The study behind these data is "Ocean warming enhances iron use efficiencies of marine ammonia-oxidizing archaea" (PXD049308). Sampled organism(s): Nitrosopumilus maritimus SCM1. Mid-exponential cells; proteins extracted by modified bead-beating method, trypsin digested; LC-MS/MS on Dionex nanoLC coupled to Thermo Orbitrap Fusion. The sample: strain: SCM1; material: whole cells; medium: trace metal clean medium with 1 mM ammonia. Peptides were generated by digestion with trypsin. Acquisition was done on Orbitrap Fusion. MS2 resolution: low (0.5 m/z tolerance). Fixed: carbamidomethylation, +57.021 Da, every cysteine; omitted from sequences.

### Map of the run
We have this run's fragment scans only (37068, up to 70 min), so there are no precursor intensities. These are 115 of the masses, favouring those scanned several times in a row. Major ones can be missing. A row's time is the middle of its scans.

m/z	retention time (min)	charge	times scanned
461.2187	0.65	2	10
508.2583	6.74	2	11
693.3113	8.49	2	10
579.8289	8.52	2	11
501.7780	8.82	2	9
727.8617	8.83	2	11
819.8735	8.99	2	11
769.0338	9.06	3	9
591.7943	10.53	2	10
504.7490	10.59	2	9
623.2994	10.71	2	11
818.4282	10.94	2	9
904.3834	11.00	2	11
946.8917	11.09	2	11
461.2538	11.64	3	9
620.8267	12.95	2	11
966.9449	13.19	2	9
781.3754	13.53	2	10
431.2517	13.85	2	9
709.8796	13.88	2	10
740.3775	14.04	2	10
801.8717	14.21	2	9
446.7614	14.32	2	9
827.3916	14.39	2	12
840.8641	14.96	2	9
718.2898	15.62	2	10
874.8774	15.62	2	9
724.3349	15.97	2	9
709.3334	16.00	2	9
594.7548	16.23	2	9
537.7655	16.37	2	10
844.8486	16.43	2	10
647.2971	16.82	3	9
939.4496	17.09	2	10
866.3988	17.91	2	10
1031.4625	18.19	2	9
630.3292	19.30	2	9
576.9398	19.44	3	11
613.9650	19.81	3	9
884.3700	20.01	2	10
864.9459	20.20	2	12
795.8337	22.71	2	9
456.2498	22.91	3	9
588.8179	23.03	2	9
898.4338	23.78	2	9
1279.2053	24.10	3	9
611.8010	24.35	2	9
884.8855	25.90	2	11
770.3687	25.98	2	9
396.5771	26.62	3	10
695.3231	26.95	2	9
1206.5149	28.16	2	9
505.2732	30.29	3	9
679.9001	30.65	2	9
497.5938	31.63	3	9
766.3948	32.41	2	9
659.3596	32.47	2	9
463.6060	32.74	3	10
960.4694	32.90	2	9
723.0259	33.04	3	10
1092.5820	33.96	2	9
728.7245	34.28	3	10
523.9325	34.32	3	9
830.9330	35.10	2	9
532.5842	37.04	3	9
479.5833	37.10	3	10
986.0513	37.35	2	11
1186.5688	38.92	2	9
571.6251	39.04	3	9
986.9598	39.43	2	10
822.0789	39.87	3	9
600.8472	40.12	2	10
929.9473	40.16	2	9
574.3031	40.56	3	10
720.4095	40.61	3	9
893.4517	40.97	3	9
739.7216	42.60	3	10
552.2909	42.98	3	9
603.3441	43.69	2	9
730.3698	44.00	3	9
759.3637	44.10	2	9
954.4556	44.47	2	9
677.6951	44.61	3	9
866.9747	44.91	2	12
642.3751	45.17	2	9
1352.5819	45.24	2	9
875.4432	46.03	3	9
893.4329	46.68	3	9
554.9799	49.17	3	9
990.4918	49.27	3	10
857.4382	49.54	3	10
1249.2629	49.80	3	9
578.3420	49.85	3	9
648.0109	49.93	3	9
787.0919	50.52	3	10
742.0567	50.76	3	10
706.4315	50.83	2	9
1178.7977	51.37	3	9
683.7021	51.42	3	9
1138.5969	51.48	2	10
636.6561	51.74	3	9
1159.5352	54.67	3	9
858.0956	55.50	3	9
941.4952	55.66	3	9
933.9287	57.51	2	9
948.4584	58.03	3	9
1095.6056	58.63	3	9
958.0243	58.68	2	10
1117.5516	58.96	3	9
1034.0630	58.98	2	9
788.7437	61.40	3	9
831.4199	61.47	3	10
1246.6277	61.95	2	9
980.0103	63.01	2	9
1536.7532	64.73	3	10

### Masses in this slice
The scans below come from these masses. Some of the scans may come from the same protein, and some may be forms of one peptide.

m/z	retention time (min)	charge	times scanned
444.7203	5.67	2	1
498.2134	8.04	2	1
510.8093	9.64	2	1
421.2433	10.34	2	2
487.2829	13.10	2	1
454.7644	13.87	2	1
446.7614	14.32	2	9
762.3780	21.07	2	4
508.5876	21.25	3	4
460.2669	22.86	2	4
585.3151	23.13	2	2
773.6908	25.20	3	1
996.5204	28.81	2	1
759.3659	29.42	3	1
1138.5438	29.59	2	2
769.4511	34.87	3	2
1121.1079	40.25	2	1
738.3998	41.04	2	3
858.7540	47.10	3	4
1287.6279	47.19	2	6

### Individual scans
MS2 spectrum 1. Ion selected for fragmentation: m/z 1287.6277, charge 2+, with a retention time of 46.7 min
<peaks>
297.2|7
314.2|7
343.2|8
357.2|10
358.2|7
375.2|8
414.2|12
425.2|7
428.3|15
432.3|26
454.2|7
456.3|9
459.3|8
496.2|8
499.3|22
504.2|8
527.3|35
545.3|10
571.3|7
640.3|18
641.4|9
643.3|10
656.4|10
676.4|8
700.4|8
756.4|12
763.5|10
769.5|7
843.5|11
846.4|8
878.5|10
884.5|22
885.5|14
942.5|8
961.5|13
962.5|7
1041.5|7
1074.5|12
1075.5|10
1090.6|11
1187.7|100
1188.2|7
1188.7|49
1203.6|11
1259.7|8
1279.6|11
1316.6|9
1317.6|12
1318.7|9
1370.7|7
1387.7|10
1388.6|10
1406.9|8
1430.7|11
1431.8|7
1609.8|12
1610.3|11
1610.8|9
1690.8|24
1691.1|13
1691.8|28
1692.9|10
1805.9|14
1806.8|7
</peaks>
Ions assigned:
m/z 432.3: y3 +WVK
m/z 545.3: y4 +I
m/z 763.5: y6 +AF
m/z 878.5: y7 +D
m/z 1090.6: y9 +PD
m/z 1187.7: y10 +P
m/z 1316.6: y11 +E
m/z 1430.7: y12 +N
m/z 1690.8: y14 +PY
m/z 1805.9: y15 +D
m/z 314.2: b3 +AIE
m/z 428.3: b5 +GG
m/z 527.3: b6 +V
m/z 640.3: b7 +L
m/z 769.5: b8 +E
m/z 884.5: b9 +D
m/z 1387.7: b13
m/z 414.2: y3-H2O
m/z 297.2: b3-NH3
m/z 1370.7: b13-NH3
m/z 343.2: a4
m/z 499.3: a6
m/z 641.4: b7 isotope
m/z 885.5: b9 isotope
m/z 1388.6: b13 isotope
m/z 1431.8: y12 isotope
m/z 1806.8: y15 isotope
Ranked matches:
1) AIEGGVLEDPYNEPPDDAFIWVK, 0.99

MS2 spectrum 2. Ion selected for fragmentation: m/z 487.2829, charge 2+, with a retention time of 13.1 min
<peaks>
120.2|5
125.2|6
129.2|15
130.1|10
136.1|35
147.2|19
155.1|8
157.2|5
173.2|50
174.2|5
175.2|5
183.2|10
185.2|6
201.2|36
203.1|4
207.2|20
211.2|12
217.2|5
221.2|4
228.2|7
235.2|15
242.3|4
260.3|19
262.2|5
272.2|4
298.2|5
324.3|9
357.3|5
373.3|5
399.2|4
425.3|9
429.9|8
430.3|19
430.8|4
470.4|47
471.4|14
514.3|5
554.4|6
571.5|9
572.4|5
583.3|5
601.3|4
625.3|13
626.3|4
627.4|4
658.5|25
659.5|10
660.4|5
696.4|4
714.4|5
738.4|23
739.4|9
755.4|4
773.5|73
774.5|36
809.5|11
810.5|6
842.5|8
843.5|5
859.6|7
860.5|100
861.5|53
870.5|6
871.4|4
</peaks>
Ions assigned:
m/z 147.2: y1 +K
m/z 260.3: y2 +I
m/z 373.3: y3 +I
m/z 470.4: y4 +P
m/z 571.5: y5 +T
m/z 658.5: y6 +S
m/z 773.5: y7 +D
m/z 860.5: y8 +S
m/z 201.2: b2 +LS
m/z 601.3: b6
m/z 714.4: b7 +I
m/z 129.2: y1-H2O
m/z 242.3: y2-H2O
m/z 554.4: y5-NH3
m/z 755.4: y7-H2O
m/z 842.5: y8-H2O
m/z 183.2: b2-H2O
m/z 298.2: b3-H2O
m/z 583.3: b6-H2O
m/z 696.4: b7-H2O
m/z 809.5: b8-H2O
m/z 173.2: a2
m/z 471.4: y4 isotope
m/z 659.5: y6 isotope
m/z 774.5: y7 isotope
m/z 810.5: b8-H2O isotope
m/z 861.5: y8 isotope
Ranked matches:
1) LSDSTPIIK, 0.99

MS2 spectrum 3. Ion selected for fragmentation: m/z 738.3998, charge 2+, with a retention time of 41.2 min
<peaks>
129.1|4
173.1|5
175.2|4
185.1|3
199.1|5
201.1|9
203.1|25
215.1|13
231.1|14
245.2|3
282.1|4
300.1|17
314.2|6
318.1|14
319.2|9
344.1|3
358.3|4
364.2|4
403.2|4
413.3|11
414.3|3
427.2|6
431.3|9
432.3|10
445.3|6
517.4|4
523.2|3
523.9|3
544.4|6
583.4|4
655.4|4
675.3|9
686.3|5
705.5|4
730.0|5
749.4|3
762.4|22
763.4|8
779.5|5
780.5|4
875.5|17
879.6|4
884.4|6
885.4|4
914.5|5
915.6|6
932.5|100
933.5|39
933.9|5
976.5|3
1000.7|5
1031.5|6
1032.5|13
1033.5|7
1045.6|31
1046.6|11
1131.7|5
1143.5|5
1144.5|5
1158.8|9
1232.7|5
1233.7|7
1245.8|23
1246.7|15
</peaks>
Ions assigned:
m/z 175.2: y1 +R
m/z 319.2: y3 +GS
m/z 432.3: y4 +I
m/z 675.3: y6 +NE
m/z 762.4: y7 +S
m/z 875.5: y8 +L
m/z 932.5: y9 +G
m/z 1045.6: y10 +L
m/z 1158.8: y11 +L
m/z 1245.8: y12 +S
m/z 231.1: b2 +MV
m/z 318.1: b3 +S
m/z 431.3: b4 +L
m/z 544.4: b5 +L
m/z 915.6: b9
m/z 245.2: y2-NH3
m/z 914.5: y9-H2O
m/z 300.1: b3-H2O
m/z 413.3: b4-H2O
m/z 583.4: b6-H2O
m/z 203.1: a2
m/z 403.2: a4
m/z 763.4: y7 isotope
m/z 933.5: y9 isotope
m/z 1046.6: y10 isotope
m/z 1246.7: y12 isotope
Ranked matches:
1) MVSLLGLSNEIGSR, 0.99

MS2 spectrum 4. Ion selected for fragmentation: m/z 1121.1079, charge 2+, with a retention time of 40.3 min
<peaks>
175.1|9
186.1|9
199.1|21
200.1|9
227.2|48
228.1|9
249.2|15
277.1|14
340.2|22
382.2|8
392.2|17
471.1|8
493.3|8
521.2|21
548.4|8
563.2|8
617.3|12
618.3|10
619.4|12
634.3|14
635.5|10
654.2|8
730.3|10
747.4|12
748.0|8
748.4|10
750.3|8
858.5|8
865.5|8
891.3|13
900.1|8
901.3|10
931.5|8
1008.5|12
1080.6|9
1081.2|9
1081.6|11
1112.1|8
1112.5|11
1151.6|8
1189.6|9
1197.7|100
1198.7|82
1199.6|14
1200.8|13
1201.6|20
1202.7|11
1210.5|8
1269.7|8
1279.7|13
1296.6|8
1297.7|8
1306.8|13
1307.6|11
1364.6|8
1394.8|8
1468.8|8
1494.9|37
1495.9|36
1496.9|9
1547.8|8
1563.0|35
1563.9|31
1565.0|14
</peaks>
Ions assigned:
m/z 617.3: y5
m/z 730.3: y6 +I
m/z 858.5: y7 +Q
m/z 1197.7: y10 +PEI
m/z 1296.6: y11 +V
m/z 1494.9: y13 +PT
m/z 748.0: y13++
m/z 1008.5: y17++
m/z 227.2: b2 +II
m/z 340.2: b3 +I
m/z 618.3: b5 +YD
m/z 747.4: b6 +E
m/z 1279.7: y11-NH3
m/z 199.1: a2
m/z 1112.1: prec-H2O++
m/z 1198.7: y10 isotope
m/z 1297.7: y11 isotope
m/z 1495.9: y13 isotope
Ranked matches:
1) IIIYDEPTVPEIQINNIEK, 0.99

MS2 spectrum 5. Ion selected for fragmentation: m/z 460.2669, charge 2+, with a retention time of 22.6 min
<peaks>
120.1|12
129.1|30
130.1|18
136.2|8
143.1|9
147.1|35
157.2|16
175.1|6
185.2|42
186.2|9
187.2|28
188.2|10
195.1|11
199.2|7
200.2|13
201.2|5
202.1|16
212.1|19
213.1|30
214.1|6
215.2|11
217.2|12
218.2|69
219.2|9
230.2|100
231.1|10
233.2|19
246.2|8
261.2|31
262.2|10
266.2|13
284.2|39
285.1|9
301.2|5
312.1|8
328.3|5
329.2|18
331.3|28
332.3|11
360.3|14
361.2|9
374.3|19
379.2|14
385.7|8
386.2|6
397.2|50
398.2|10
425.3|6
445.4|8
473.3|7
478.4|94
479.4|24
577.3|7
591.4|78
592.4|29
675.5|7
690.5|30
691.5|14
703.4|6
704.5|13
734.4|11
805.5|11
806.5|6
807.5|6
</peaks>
Ions assigned:
m/z 147.1: y1 +K
m/z 218.2: y2 +A
m/z 331.3: y3 +I
m/z 478.4: y4 +F
m/z 591.4: y5 +I
m/z 690.5: y6 +V
m/z 230.2: b2 +DN
m/z 329.2: b3 +V
m/z 129.1: y1-H2O
m/z 200.2: y2-H2O
m/z 212.1: b2-H2O
m/z 213.1: b2-NH3
m/z 312.1: b3-NH3
m/z 425.3: b4-NH3
m/z 202.1: a2
m/z 301.2: a3
m/z 120.1: immonium F
m/z 479.4: y4 isotope
m/z 592.4: y5 isotope
m/z 691.5: y6 isotope
Ranked matches:
1) DNVIFIAK, 0.99

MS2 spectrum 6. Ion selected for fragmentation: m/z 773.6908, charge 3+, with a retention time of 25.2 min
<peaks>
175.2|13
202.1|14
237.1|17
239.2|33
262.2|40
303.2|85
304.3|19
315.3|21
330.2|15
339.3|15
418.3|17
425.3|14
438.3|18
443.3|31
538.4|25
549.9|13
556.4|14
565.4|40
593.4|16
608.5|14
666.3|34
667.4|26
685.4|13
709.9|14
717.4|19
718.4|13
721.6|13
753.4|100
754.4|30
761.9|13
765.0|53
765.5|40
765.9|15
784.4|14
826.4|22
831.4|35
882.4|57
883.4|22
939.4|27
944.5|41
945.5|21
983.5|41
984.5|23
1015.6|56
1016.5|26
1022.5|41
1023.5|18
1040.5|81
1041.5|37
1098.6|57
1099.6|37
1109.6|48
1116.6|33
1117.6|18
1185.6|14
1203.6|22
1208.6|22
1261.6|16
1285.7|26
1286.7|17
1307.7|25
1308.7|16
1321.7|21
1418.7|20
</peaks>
Ions assigned:
m/z 175.2: y1 +R
m/z 303.2: y2 +Q
m/z 418.3: y3 +D
m/z 565.4: y4 +F
m/z 666.3: y5 +T
m/z 753.4: y6 +S
m/z 882.4: y7 +E
m/z 983.5: y8 +T
m/z 1040.5: y9 +G
m/z 1203.6: y10 +Y
m/z 202.1: b2 +NS
m/z 315.3: b3 +L
m/z 831.4: b7
m/z 944.5: b8 +I
m/z 1015.6: b9 +A
m/z 1116.6: b10 +T
m/z 1022.5: y9-H2O
m/z 1185.6: y10-H2O
m/z 593.4: y10-H2O++
m/z 685.4: b6-NH3
m/z 1098.6: b10-H2O
m/z 549.9: b10-H2O++
m/z 754.4: y6 isotope
m/z 883.4: y7 isotope
m/z 945.5: b8 isotope
m/z 984.5: y8 isotope
m/z 1016.5: b9 isotope
m/z 1041.5: y9 isotope
m/z 1099.6: b10-H2O isotope
m/z 1117.6: b10 isotope
Ranked matches:
1) NSLYSHEIATYGTESTFDQR, 0.99

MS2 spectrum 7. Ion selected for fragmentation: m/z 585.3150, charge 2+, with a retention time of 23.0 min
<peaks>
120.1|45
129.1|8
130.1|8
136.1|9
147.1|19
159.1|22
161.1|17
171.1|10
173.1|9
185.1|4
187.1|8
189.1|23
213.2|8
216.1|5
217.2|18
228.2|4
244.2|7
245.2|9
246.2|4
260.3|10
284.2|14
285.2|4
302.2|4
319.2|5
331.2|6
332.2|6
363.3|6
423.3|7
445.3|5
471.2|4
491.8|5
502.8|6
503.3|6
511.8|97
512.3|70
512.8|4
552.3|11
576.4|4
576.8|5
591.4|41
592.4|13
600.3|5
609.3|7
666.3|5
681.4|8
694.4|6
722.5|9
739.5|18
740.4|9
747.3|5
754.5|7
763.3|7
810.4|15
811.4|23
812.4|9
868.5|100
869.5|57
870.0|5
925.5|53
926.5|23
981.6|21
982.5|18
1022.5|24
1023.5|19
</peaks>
Ions assigned:
m/z 147.1: y1 +K
m/z 260.3: y2 +L
m/z 591.4: y5 +PYA
m/z 754.5: y6 +Y
m/z 811.4: y7 +G
m/z 868.5: y8 +G
m/z 981.6: y9 +I
m/z 189.1: b2 +TS
m/z 302.2: b3 +I
m/z 129.1: y1-H2O
m/z 130.1: y1-NH3
m/z 171.1: b2-H2O
m/z 284.2: b3-H2O
m/z 161.1: a2
m/z 576.4: prec-H2O++
m/z 136.1: immonium Y
m/z 592.4: y5 isotope
m/z 812.4: y7 isotope
m/z 869.5: y8 isotope
Ranked matches:
1) TSIGGYPYALK, 0.99

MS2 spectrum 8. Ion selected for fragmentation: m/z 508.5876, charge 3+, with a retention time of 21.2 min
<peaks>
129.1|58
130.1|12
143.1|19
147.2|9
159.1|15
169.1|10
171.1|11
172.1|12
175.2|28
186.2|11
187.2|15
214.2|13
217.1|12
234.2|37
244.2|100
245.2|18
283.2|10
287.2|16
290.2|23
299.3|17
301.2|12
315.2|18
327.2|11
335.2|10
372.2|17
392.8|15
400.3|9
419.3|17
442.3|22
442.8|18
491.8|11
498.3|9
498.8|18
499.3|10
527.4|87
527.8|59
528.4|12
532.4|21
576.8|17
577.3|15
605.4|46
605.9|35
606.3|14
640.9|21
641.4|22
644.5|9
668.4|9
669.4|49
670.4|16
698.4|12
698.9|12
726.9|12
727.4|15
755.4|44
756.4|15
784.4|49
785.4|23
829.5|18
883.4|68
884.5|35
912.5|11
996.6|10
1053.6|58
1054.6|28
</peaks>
Ions assigned:
m/z 175.2: y1 +R
m/z 290.2: y2 +D
m/z 419.3: y3 +E
m/z 532.4: y4 +I
m/z 669.4: y5 +H
m/z 335.2: y5++
m/z 784.4: y6 +D
m/z 392.8: y6++
m/z 883.4: y7 +V
m/z 442.3: y7++
m/z 996.6: y8 +I
m/z 498.8: y8++
m/z 1053.6: y9 +G
m/z 527.4: y9++
m/z 576.8: y10++ +V
m/z 605.4: y11++ +G
m/z 640.9: y12++ +A
m/z 698.4: y13++ +D
m/z 726.9: y14++ +G
m/z 129.1: b2 +AG
m/z 244.2: b3 +D
m/z 315.2: b4 +A
m/z 372.2: b5 +G
m/z 641.4: b8 +VGI
m/z 287.2: a4
m/z 670.4: y5 isotope
m/z 785.4: y6 isotope
m/z 884.5: y7 isotope
m/z 1054.6: y9 isotope
Ranked matches:
1) AGDAGVGIVDHIEDR, 0.99

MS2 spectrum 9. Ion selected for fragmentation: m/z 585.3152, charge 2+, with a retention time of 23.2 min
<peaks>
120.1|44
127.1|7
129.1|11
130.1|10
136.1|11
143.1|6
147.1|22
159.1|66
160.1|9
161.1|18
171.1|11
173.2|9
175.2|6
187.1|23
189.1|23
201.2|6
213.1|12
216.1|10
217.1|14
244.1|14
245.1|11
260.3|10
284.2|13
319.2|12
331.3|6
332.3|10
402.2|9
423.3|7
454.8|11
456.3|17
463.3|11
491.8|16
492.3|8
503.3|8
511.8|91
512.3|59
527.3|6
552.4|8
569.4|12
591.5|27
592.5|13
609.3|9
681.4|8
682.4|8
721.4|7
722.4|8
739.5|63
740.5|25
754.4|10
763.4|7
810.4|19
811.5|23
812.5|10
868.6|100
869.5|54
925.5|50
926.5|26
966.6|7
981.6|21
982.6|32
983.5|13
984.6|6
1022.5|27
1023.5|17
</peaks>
Same precursor as scan 7 and at about the same time. Shared peaks include that scan's b2, y1, y2, y5, y6, y7, y8 and y9.
Ions assigned:
m/z 147.1: y1 +K
m/z 260.3: y2 +L
m/z 591.5: y5 +PYA
m/z 754.4: y6 +Y
m/z 811.5: y7 +G
m/z 868.6: y8 +G
m/z 981.6: y9 +I
m/z 189.1: b2 +TS
m/z 129.1: y1-H2O
m/z 171.1: b2-H2O
m/z 284.2: b3-H2O
m/z 161.1: a2
m/z 136.1: immonium Y
m/z 592.5: y5 isotope
m/z 812.5: y7 isotope
m/z 869.5: y8 isotope
Ranked matches:
1) TSIGGYPYALK, 0.99

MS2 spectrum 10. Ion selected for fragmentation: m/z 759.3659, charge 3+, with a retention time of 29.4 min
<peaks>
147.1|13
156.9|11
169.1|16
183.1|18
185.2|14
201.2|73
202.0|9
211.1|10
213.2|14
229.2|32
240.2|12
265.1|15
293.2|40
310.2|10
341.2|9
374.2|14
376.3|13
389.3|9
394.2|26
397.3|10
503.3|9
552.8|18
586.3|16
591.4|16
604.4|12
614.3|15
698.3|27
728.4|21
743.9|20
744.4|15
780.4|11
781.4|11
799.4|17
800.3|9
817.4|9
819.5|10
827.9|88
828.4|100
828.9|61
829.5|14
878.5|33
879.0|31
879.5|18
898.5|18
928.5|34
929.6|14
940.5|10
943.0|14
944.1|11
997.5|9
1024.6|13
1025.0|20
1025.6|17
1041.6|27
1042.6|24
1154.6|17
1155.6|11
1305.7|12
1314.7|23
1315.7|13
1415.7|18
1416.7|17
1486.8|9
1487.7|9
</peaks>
Ions assigned:
m/z 147.1: y1 +K
m/z 389.3: y3 +LE
m/z 591.4: y5 +SD
m/z 728.4: y6 +H
m/z 799.4: y7 +A
m/z 928.5: y8 +E
m/z 1041.6: y9 +I
m/z 1154.6: y10 +L
m/z 1314.7: y11 +C
m/z 1415.7: y12 +T
m/z 1486.8: y13 +A
m/z 743.9: y13++
m/z 827.9: y15++ +PA
m/z 878.5: y16++ +T
m/z 586.3: y16+++
m/z 943.0: y17++ +E
m/z 229.2: b2 +EV
m/z 211.1: b2-H2O
m/z 374.2: b3-H2O
m/z 503.3: b4-H2O
m/z 604.4: b5-H2O
m/z 201.2: a2
m/z 1024.6: y18++ or y9-NH3
m/z 800.3: y7 isotope
m/z 929.6: y8 isotope
m/z 1155.6: y10 isotope
m/z 1315.7: y11 isotope
m/z 1416.7: y12 isotope
m/z 1487.7: y13 isotope
Ranked matches:
1) EVYETPAATCLIEAHSDLEK, 0.99

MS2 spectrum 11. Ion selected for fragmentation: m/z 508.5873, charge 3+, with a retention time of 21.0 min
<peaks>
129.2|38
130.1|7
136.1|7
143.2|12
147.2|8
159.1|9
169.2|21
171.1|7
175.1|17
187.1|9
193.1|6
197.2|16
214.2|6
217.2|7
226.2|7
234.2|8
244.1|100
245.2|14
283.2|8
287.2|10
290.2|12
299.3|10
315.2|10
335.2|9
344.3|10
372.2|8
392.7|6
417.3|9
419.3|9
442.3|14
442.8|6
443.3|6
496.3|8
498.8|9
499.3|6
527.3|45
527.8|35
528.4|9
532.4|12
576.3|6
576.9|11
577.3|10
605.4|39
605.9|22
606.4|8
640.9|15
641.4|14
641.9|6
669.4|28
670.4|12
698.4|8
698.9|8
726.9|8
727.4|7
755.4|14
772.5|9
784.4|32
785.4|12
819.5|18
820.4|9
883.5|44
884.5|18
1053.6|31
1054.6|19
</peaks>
Same precursor as scan 8 and at about the same time. Recurring here: that scan's y8++, y9, y9++, y10++, y11++, y12++, y13++ and y14++.
Ions assigned:
m/z 175.1: y1 +R
m/z 290.2: y2 +D
m/z 419.3: y3 +E
m/z 532.4: y4 +I
m/z 669.4: y5 +H
m/z 335.2: y5++
m/z 784.4: y6 +D
m/z 392.7: y6++
m/z 883.5: y7 +V
m/z 442.3: y7++
m/z 498.8: y8++ +I
m/z 1053.6: y9 +G
m/z 527.3: y9++
m/z 576.9: y10++ +V
m/z 605.4: y11++ +G
m/z 640.9: y12++ +A
m/z 698.4: y13++ +D
m/z 726.9: y14++ +G
m/z 129.2: b2 +AG
m/z 244.1: b3 +D
m/z 315.2: b4 +A
m/z 372.2: b5 +G
m/z 641.4: b8 +VGI
m/z 226.2: b3-H2O
m/z 287.2: a4
m/z 670.4: y5 isotope
m/z 785.4: y6 isotope
m/z 884.5: y7 isotope
m/z 1054.6: y9 isotope
Ranked matches:
1) AGDAGVGIVDHIEDR, 0.99

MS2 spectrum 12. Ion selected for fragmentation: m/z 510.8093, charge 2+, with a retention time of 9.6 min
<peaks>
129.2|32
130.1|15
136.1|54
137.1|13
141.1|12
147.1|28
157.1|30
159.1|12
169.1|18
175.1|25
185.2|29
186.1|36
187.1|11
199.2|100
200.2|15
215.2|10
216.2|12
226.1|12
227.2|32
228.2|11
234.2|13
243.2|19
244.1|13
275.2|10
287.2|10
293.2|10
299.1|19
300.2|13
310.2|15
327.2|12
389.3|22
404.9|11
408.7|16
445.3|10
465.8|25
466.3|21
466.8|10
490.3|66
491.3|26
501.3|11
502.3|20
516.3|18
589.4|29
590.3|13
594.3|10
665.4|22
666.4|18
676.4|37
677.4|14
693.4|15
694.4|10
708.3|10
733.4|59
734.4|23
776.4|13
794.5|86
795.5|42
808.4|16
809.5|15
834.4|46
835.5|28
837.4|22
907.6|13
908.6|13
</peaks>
Ions assigned:
m/z 147.1: y1 +K
m/z 275.2: y2 +K
m/z 389.3: y3 +N
m/z 502.3: y4 +I
m/z 665.4: y5 +Y
m/z 794.5: y6 +E
m/z 907.6: y7 +I
m/z 227.2: b2 +LI
m/z 129.2: y1-H2O
m/z 776.4: y6-H2O
m/z 501.3: b4-H2O
m/z 199.2: a2
m/z 136.1: immonium Y
m/z 795.5: y6 isotope
Ranked matches:
1) LIEYINKK, 0.99

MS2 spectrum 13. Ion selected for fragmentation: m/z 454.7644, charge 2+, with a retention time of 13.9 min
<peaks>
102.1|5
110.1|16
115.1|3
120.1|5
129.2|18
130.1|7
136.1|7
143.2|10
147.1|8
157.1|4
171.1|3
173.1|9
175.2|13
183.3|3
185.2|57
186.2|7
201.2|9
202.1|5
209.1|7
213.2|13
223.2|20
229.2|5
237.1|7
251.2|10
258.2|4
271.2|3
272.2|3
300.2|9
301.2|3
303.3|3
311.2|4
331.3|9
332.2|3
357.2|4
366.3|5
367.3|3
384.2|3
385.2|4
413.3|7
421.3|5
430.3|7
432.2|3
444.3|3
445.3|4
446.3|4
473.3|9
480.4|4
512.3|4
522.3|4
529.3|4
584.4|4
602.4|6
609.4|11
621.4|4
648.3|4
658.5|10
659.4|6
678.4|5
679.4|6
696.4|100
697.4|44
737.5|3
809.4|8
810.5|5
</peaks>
Ions assigned:
m/z 175.2: y1 +R
m/z 421.3: y3 +FV
m/z 522.3: y4 +T
m/z 609.4: y5 +S
m/z 696.4: y6 +S
m/z 809.4: y7 +I
m/z 213.2: b2 +VI
m/z 300.2: b3 +S
m/z 678.4: y6-H2O
m/z 679.4: y6-NH3
m/z 185.2: a2
m/z 272.2: a3
m/z 120.1: immonium F
m/z 697.4: y6 isotope
m/z 810.5: y7 isotope
Ranked matches:
1) VISSTFVR, 0.99

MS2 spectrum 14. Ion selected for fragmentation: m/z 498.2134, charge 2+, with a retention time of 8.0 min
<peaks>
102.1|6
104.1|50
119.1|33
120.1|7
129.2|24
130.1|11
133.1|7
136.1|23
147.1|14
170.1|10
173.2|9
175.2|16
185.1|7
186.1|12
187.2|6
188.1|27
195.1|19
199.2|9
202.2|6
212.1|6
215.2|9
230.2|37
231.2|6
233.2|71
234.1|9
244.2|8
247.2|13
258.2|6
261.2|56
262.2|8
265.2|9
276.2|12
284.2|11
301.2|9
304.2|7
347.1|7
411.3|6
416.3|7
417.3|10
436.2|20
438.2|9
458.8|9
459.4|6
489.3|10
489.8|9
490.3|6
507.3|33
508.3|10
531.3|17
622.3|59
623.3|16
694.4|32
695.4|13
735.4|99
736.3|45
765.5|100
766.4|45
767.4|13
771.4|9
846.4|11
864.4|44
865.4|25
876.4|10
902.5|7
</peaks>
Ions assigned:
m/z 147.1: y1 +K
m/z 276.2: y2 +E
m/z 436.2: y3 +C
m/z 507.3: y4 +A
m/z 622.3: y5 +D
m/z 735.4: y6 +I
m/z 864.4: y7 +E
m/z 261.2: b2 +ME
m/z 129.2: y1-H2O
m/z 258.2: y2-H2O
m/z 846.4: y7-H2O
m/z 244.2: b2-NH3
m/z 233.2: a2
m/z 508.3: y4 isotope
m/z 623.3: y5 isotope
m/z 736.3: y6 isotope
m/z 865.4: y7 isotope
Ranked matches:
1) MEIDACEK, 0.99

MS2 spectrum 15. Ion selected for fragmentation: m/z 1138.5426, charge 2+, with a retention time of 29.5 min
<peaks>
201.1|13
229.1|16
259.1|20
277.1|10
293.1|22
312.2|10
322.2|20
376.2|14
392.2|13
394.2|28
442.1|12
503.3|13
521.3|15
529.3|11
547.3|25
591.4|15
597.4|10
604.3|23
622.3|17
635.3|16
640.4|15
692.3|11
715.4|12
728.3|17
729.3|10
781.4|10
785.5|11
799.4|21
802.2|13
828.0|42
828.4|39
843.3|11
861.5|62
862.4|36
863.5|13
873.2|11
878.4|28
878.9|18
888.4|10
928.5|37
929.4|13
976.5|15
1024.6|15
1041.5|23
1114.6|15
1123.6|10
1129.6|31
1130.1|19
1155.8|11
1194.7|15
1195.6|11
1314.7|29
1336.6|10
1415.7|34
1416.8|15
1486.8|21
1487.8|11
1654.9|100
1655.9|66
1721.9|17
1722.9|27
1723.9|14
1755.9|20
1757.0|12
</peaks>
Same neutral mass as scan 10, in a different charge state and at about the same time. Recurring here: scan 10's y7, y8, y9, y11, y12, y13, y15++ and y16++.
Ions assigned:
m/z 591.4: y5
m/z 728.3: y6 +H
m/z 799.4: y7 +A
m/z 928.5: y8 +E
m/z 1041.5: y9 +I
m/z 1314.7: y11 +CL
m/z 1415.7: y12 +T
m/z 1486.8: y13 +A
m/z 1654.9: y15 +PA
m/z 828.0: y15++
m/z 1755.9: y16 +T
m/z 878.4: y16++
m/z 229.1: b2 +EV
m/z 392.2: b3 +Y
m/z 521.3: b4 +E
m/z 622.3: b5 +T
m/z 861.5: b8 +PAA
m/z 259.1: y2-NH3
m/z 781.4: y7-H2O
m/z 503.3: b4-H2O
m/z 604.3: b5-H2O
m/z 201.1: a2
m/z 1024.6: y18++ or y9-NH3
m/z 1129.6: prec-H2O++
m/z 729.3: y6 isotope
m/z 862.4: b8 isotope
m/z 929.4: y8 isotope
m/z 1416.8: y12 isotope
m/z 1487.8: y13 isotope
m/z 1655.9: y15 isotope
m/z 1757.0: y16 isotope
Ranked matches:
1) EVYETPAATCLIEAHSDLEK, 0.99

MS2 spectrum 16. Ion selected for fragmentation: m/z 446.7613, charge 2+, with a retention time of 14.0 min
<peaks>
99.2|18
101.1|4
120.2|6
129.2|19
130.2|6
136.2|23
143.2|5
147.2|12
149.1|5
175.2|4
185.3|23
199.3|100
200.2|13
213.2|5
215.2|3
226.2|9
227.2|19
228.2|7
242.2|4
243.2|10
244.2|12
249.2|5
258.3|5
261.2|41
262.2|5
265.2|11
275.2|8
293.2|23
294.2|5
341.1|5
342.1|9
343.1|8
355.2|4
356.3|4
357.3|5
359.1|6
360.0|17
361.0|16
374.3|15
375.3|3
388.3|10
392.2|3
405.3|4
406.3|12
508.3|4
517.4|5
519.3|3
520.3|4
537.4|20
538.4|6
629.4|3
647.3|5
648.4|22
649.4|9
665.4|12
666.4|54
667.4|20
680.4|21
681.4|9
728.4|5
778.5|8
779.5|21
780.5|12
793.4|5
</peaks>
Against scan 12, this peptide measures about 128.10 Da lighter. The peaks in common include scan 12's b2 and y1. Shifted by that mass: that scan's y3 to 261.2 (y2 here), y4 to 374.3 (y3 here), y5 to 537.4 (y4 here), y6 to 666.4 (y5 here), y7 to 779.5 (y6 here).
Ions assigned:
m/z 147.2: y1 +K
m/z 261.2: y2 +N
m/z 374.3: y3 +I
m/z 537.4: y4 +Y
m/z 666.4: y5 +E
m/z 779.5: y6 +I
m/z 227.2: b2 +LI
m/z 129.2: y1-H2O
m/z 243.2: y2-H2O
m/z 244.2: y2-NH3
m/z 357.3: y3-NH3
m/z 520.3: y4-NH3
m/z 648.4: y5-H2O
m/z 728.4: b6-H2O
m/z 199.3: a2
m/z 136.2: immonium Y
m/z 375.3: y3 isotope
m/z 538.4: y4 isotope
m/z 667.4: y5 isotope
m/z 780.5: y6 isotope
Ranked matches:
1) LIEYINK, 0.99

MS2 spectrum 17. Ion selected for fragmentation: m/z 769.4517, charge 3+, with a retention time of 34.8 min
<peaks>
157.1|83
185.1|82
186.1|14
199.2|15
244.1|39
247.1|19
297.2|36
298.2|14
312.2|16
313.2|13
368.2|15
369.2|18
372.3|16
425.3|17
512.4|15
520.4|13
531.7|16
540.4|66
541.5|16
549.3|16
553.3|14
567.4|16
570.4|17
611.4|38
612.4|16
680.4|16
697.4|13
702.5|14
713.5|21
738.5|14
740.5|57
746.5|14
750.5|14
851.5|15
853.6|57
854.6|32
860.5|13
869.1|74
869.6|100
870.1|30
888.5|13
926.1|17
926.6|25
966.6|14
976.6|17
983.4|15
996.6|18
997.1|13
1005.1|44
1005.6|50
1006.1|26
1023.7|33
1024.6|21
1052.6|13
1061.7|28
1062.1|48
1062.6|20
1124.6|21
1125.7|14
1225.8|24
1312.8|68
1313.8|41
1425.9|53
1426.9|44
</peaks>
Ions assigned:
m/z 244.1: y2 +PK
m/z 372.3: y3 +K
m/z 540.4: y5 +PA
m/z 611.4: y6 +A
m/z 740.5: y7 +E
m/z 853.6: y8 +I
m/z 966.6: y9 +I
m/z 1023.7: y10 +G
m/z 512.4: y10++
m/z 1124.6: y11 +T
m/z 1225.8: y12 +T
m/z 1312.8: y13 +S
m/z 1425.9: y14 +I
m/z 713.5: y14++
m/z 869.1: y17++ +PTI
m/z 926.1: y18++ +N
m/z 1005.1: y20++ +GT
m/z 1061.7: y21++ +I
m/z 185.1: b2 +AL
m/z 570.4: b6
m/z 425.3: y4-H2O
m/z 553.3: b6-NH3
m/z 750.5: b8-H2O
m/z 157.1: a2
m/z 976.6: y19++ or b10-H2O
m/z 612.4: y6 isotope
m/z 854.6: y8 isotope
m/z 1024.6: y10 isotope
m/z 1125.7: y11 isotope
m/z 1313.8: y13 isotope
m/z 1426.9: y14 isotope
Ranked matches:
1) ALIGTNPTIISTTGIIEAPAKPK, 0.99

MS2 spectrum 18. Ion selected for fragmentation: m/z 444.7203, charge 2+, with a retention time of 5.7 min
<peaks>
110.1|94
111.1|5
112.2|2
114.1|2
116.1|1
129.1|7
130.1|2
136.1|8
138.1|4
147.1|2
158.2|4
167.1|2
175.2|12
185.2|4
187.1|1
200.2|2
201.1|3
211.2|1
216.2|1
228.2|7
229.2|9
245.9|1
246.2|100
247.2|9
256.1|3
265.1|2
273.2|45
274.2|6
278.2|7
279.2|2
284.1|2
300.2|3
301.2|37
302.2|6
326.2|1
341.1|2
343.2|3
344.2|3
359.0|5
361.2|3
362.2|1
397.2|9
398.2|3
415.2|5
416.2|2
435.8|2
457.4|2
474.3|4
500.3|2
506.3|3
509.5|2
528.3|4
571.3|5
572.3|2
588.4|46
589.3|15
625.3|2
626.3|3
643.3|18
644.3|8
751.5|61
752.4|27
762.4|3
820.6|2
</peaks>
Ions assigned:
m/z 175.2: y1 +R
m/z 246.2: y2 +A
m/z 361.2: y3 +D
m/z 474.3: y4 +I
m/z 588.4: y5 +N
m/z 751.5: y6 +Y
m/z 301.2: b2 +HY
m/z 415.2: b3 +N
m/z 528.3: b4 +I
m/z 643.3: b5 +D
m/z 158.2: y1-NH3
m/z 228.2: y2-H2O
m/z 229.2: y2-NH3
m/z 343.2: y3-H2O
m/z 344.2: y3-NH3
m/z 571.3: y5-NH3
m/z 397.2: b3-H2O
m/z 626.3: b5-NH3
m/z 273.2: a2
m/z 500.3: a4
m/z 435.8: prec-H2O++
m/z 136.1: immonium Y
m/z 572.3: y5-NH3 isotope
m/z 589.3: y5 isotope
m/z 644.3: b5 isotope
m/z 752.4: y6 isotope
Ranked matches:
1) HYNIDAR, 0.99

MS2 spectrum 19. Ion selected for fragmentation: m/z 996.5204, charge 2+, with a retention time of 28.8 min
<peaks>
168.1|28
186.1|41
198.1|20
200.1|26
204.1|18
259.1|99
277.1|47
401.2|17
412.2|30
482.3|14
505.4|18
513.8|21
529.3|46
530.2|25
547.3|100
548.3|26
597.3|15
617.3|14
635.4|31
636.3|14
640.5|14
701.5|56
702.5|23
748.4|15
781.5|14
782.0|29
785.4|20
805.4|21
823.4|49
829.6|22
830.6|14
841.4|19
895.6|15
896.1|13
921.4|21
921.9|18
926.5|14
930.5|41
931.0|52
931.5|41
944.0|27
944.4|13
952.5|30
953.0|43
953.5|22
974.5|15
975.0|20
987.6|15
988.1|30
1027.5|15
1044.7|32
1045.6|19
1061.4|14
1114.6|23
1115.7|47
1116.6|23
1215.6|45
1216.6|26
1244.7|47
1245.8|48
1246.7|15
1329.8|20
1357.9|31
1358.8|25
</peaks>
Ions assigned:
m/z 505.4: y5
m/z 701.5: y7 +PV
m/z 829.6: y8 +K
m/z 1044.7: y10 +SQ
m/z 1115.7: y11 +A
m/z 1244.7: y12 +E
m/z 1357.9: y13 +I
m/z 781.5: y15++ +GF
m/z 895.6: y17++ +LD
m/z 953.0: y18++ +D
m/z 635.4: b6
m/z 748.4: b7 +I
m/z 823.4: b16++
m/z 617.3: b6-H2O
m/z 930.5: b9-H2O
m/z 987.6: prec-H2O++
m/z 636.3: b6 isotope
m/z 702.5: y7 isotope
m/z 830.6: y8 isotope
m/z 1045.6: y10 isotope
m/z 1116.6: y11 isotope
m/z 1358.8: y13 isotope
Ranked matches:
1) SDLDGFIEASQKPVTGTVK, 0.99

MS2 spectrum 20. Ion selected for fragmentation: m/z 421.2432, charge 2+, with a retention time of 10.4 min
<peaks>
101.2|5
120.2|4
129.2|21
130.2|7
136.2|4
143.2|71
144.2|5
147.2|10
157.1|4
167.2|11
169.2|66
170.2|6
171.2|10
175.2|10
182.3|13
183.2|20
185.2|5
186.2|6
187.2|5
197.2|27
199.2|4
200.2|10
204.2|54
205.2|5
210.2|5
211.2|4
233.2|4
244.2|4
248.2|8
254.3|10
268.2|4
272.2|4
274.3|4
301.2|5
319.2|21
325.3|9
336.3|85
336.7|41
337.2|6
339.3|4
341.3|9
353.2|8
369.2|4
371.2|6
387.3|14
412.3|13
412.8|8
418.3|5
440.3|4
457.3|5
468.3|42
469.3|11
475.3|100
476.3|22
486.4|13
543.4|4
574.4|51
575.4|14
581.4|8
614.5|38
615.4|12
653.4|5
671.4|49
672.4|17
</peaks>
Ions assigned:
m/z 147.2: y1 +K
m/z 204.2: y2 +G
m/z 319.2: y3 +D
m/z 418.3: y4 +V
m/z 475.3: y5 +G
m/z 574.4: y6 +V
m/z 671.4: y7 +P
m/z 336.3: y7++
m/z 171.2: b2 +GI
m/z 268.2: b3 +P
m/z 129.2: y1-H2O
m/z 186.2: y2-H2O
m/z 301.2: y3-H2O
m/z 457.3: y5-H2O
m/z 653.4: y7-H2O
m/z 143.2: a2
m/z 339.3: a4
m/z 412.3: prec-H2O++
m/z 476.3: y5 isotope
m/z 575.4: y6 isotope
m/z 672.4: y7 isotope
Ranked matches:
1) GIPVGVDGK, 0.99

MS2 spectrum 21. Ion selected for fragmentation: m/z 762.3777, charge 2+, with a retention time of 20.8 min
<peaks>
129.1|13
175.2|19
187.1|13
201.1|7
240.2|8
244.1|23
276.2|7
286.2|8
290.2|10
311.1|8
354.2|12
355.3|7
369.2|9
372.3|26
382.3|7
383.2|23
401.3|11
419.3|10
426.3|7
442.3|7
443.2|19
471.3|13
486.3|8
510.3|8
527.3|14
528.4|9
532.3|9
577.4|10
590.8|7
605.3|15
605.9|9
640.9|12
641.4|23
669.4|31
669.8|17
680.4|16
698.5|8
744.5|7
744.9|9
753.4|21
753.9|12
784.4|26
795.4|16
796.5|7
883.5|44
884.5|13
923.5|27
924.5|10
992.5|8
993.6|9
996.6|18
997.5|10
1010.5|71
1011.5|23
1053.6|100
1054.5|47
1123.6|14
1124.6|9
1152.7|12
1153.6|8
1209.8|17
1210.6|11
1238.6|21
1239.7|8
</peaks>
Same neutral mass as scan 8, in a different charge state and at about the same time. Shared peaks include that scan's y7, y7++, y8, y9, y9++, y11++, y12++ and y13++.
Ions assigned:
m/z 175.2: y1 +R
m/z 290.2: y2 +D
m/z 419.3: y3 +E
m/z 532.3: y4 +I
m/z 669.4: y5 +H
m/z 784.4: y6 +D
m/z 883.5: y7 +V
m/z 442.3: y7++
m/z 996.6: y8 +I
m/z 1053.6: y9 +G
m/z 527.3: y9++
m/z 1152.7: y10 +V
m/z 1209.8: y11 +G
m/z 605.3: y11++
m/z 640.9: y12++ +A
m/z 698.5: y13++ +D
m/z 129.1: b2 +AG
m/z 244.1: b3 +D
m/z 372.3: b5 +AG
m/z 471.3: b6 +V
m/z 641.4: b8 +GI
m/z 992.5: b11 +VDH
m/z 401.3: y3-H2O
m/z 354.2: b5-H2O
m/z 510.3: b7-H2O
m/z 443.2: a6
m/z 753.4: prec-H2O++
m/z 884.5: y7 isotope
m/z 997.5: y8 isotope
m/z 1054.5: y9 isotope
m/z 1153.6: y10 isotope
m/z 1210.6: y11 isotope
Ranked matches:
1) AGDAGVGIVDHIEDR, 0.99

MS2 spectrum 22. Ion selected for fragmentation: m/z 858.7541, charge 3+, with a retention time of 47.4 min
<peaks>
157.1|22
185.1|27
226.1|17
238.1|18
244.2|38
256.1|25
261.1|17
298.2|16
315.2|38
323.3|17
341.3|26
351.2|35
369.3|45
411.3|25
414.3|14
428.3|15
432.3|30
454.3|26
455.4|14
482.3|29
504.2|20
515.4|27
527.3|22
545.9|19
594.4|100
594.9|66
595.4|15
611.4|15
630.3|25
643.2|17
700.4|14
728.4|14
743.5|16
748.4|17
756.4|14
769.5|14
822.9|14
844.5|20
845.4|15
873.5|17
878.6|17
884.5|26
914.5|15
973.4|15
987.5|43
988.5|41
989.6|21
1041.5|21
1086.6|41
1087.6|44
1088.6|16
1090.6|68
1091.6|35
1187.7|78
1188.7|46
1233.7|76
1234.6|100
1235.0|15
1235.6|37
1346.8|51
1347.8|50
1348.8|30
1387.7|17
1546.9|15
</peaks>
Same neutral mass as scan 1, in a different charge state. Shared peaks include scan 1's b6, b8, b9, b13, y3, y7, y9 and y10.
Ions assigned:
m/z 432.3: y3 +WVK
m/z 878.6: y7
m/z 1090.6: y9 +PD
m/z 545.9: y9++
m/z 1187.7: y10 +P
m/z 594.4: y10++
m/z 185.1: b2 +AI
m/z 428.3: b5 +EGG
m/z 527.3: b6 +V
m/z 769.5: b8 +LE
m/z 884.5: b9 +D
m/z 630.3: b12++ +PYN
m/z 1387.7: b13 +E
m/z 414.3: y3-H2O
m/z 157.1: a2
m/z 1091.6: y9 isotope
m/z 1188.7: y10 isotope
Ranked matches:
1) AIEGGVLEDPYNEPPDDAFIWVK, 0.90

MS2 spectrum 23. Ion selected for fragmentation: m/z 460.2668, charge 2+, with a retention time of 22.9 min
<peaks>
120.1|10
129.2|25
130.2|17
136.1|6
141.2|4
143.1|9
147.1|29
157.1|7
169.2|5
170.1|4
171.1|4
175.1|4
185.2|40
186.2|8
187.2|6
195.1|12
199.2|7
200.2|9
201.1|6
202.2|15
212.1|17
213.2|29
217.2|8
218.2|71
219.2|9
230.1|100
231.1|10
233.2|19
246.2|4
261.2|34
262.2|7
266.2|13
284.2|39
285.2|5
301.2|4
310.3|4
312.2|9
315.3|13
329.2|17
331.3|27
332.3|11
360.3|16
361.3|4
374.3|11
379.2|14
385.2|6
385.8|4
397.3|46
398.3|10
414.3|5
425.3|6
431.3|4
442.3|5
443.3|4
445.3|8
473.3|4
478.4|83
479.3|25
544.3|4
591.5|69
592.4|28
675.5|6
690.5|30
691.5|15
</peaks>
The same precursor as scan 5 and at about the same time. The peaks in common include scan 5's b2, b3, y1, y2, y3, y4, y5 and y6.
Ions assigned:
m/z 147.1: y1 +K
m/z 218.2: y2 +A
m/z 331.3: y3 +I
m/z 478.4: y4 +F
m/z 591.5: y5 +I
m/z 690.5: y6 +V
m/z 230.1: b2 +DN
m/z 329.2: b3 +V
m/z 442.3: b4 +I
m/z 129.2: y1-H2O
m/z 200.2: y2-H2O
m/z 212.1: b2-H2O
m/z 213.2: b2-NH3
m/z 312.2: b3-NH3
m/z 425.3: b4-NH3
m/z 202.2: a2
m/z 301.2: a3
m/z 414.3: a4
m/z 120.1: immonium F
m/z 479.3: y4 isotope
m/z 592.4: y5 isotope
m/z 691.5: y6 isotope
Ranked matches:
1) DNVIFIAK, 0.99

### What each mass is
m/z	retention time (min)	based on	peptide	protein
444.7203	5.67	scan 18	HYNIDAR	argG
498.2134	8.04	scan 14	MEIDACEK	NurA domain-containing protein (A9A1F9)
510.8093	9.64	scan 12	LIEYINKK	argG
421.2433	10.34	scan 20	GIPVGVDGK	argG
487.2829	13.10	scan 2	LSDSTPIIK	NurA domain-containing protein (A9A1F9)
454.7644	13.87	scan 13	VISSTFVR	NurA domain-containing protein (A9A1F9)
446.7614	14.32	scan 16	LIEYINK	argG
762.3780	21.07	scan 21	AGDAGVGIVDHIEDR	argG
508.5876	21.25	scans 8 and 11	AGDAGVGIVDHIEDR	argG
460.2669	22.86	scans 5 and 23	DNVIFIAK	NurA domain-containing protein (A9A1F9)
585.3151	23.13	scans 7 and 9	TSIGGYPYALK	NurA domain-containing protein (A9A1F9)
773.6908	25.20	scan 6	NSLYSHEIATYGTESTFDQR	argG
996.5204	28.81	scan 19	SDLDGFIEASQKPVTGTVK	argG
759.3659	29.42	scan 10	EVYETPAATCLIEAHSDLEK	argG
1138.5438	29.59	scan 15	EVYETPAATCLIEAHSDLEK	argG
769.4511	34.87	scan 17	ALIGTNPTIISTTGIIEAPAKPK	Uncharacterized protein (A9A484)
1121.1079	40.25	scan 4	IIIYDEPTVPEIQINNIEK	Uncharacterized protein (A9A484)
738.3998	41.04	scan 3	MVSLLGLSNEIGSR	NurA domain-containing protein (A9A1F9)
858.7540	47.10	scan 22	AIEGGVLEDPYNEPPDDAFIWVK	argG
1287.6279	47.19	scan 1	AIEGGVLEDPYNEPPDDAFIWVK	argG

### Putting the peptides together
- Scans 1, 6, 8, 10, 11, 12, 15, 16, 18, 19, 20, 21 and 22: 9 peptides of Argininosuccinate synthase (argG, A9A1K3). These scans cover residues 58-64, 181-203, 221-229, 236-258, 266-285, 318-336 and 353-372 of its 399 residues.
- Scans 2, 3, 5, 7, 9, 13, 14 and 23: 6 peptides of NurA domain-containing protein (Nmar_1242, A9A1F9). These scans cover residues 101-108, 145-152, 196-212, 235-245 and 261-274 of its 278 residues.
- Scans 4 and 17: 2 peptides of Uncharacterized protein (Nmar_0677, A9A484). These scans cover residues 6-24 and 138-160 of its 256 residues.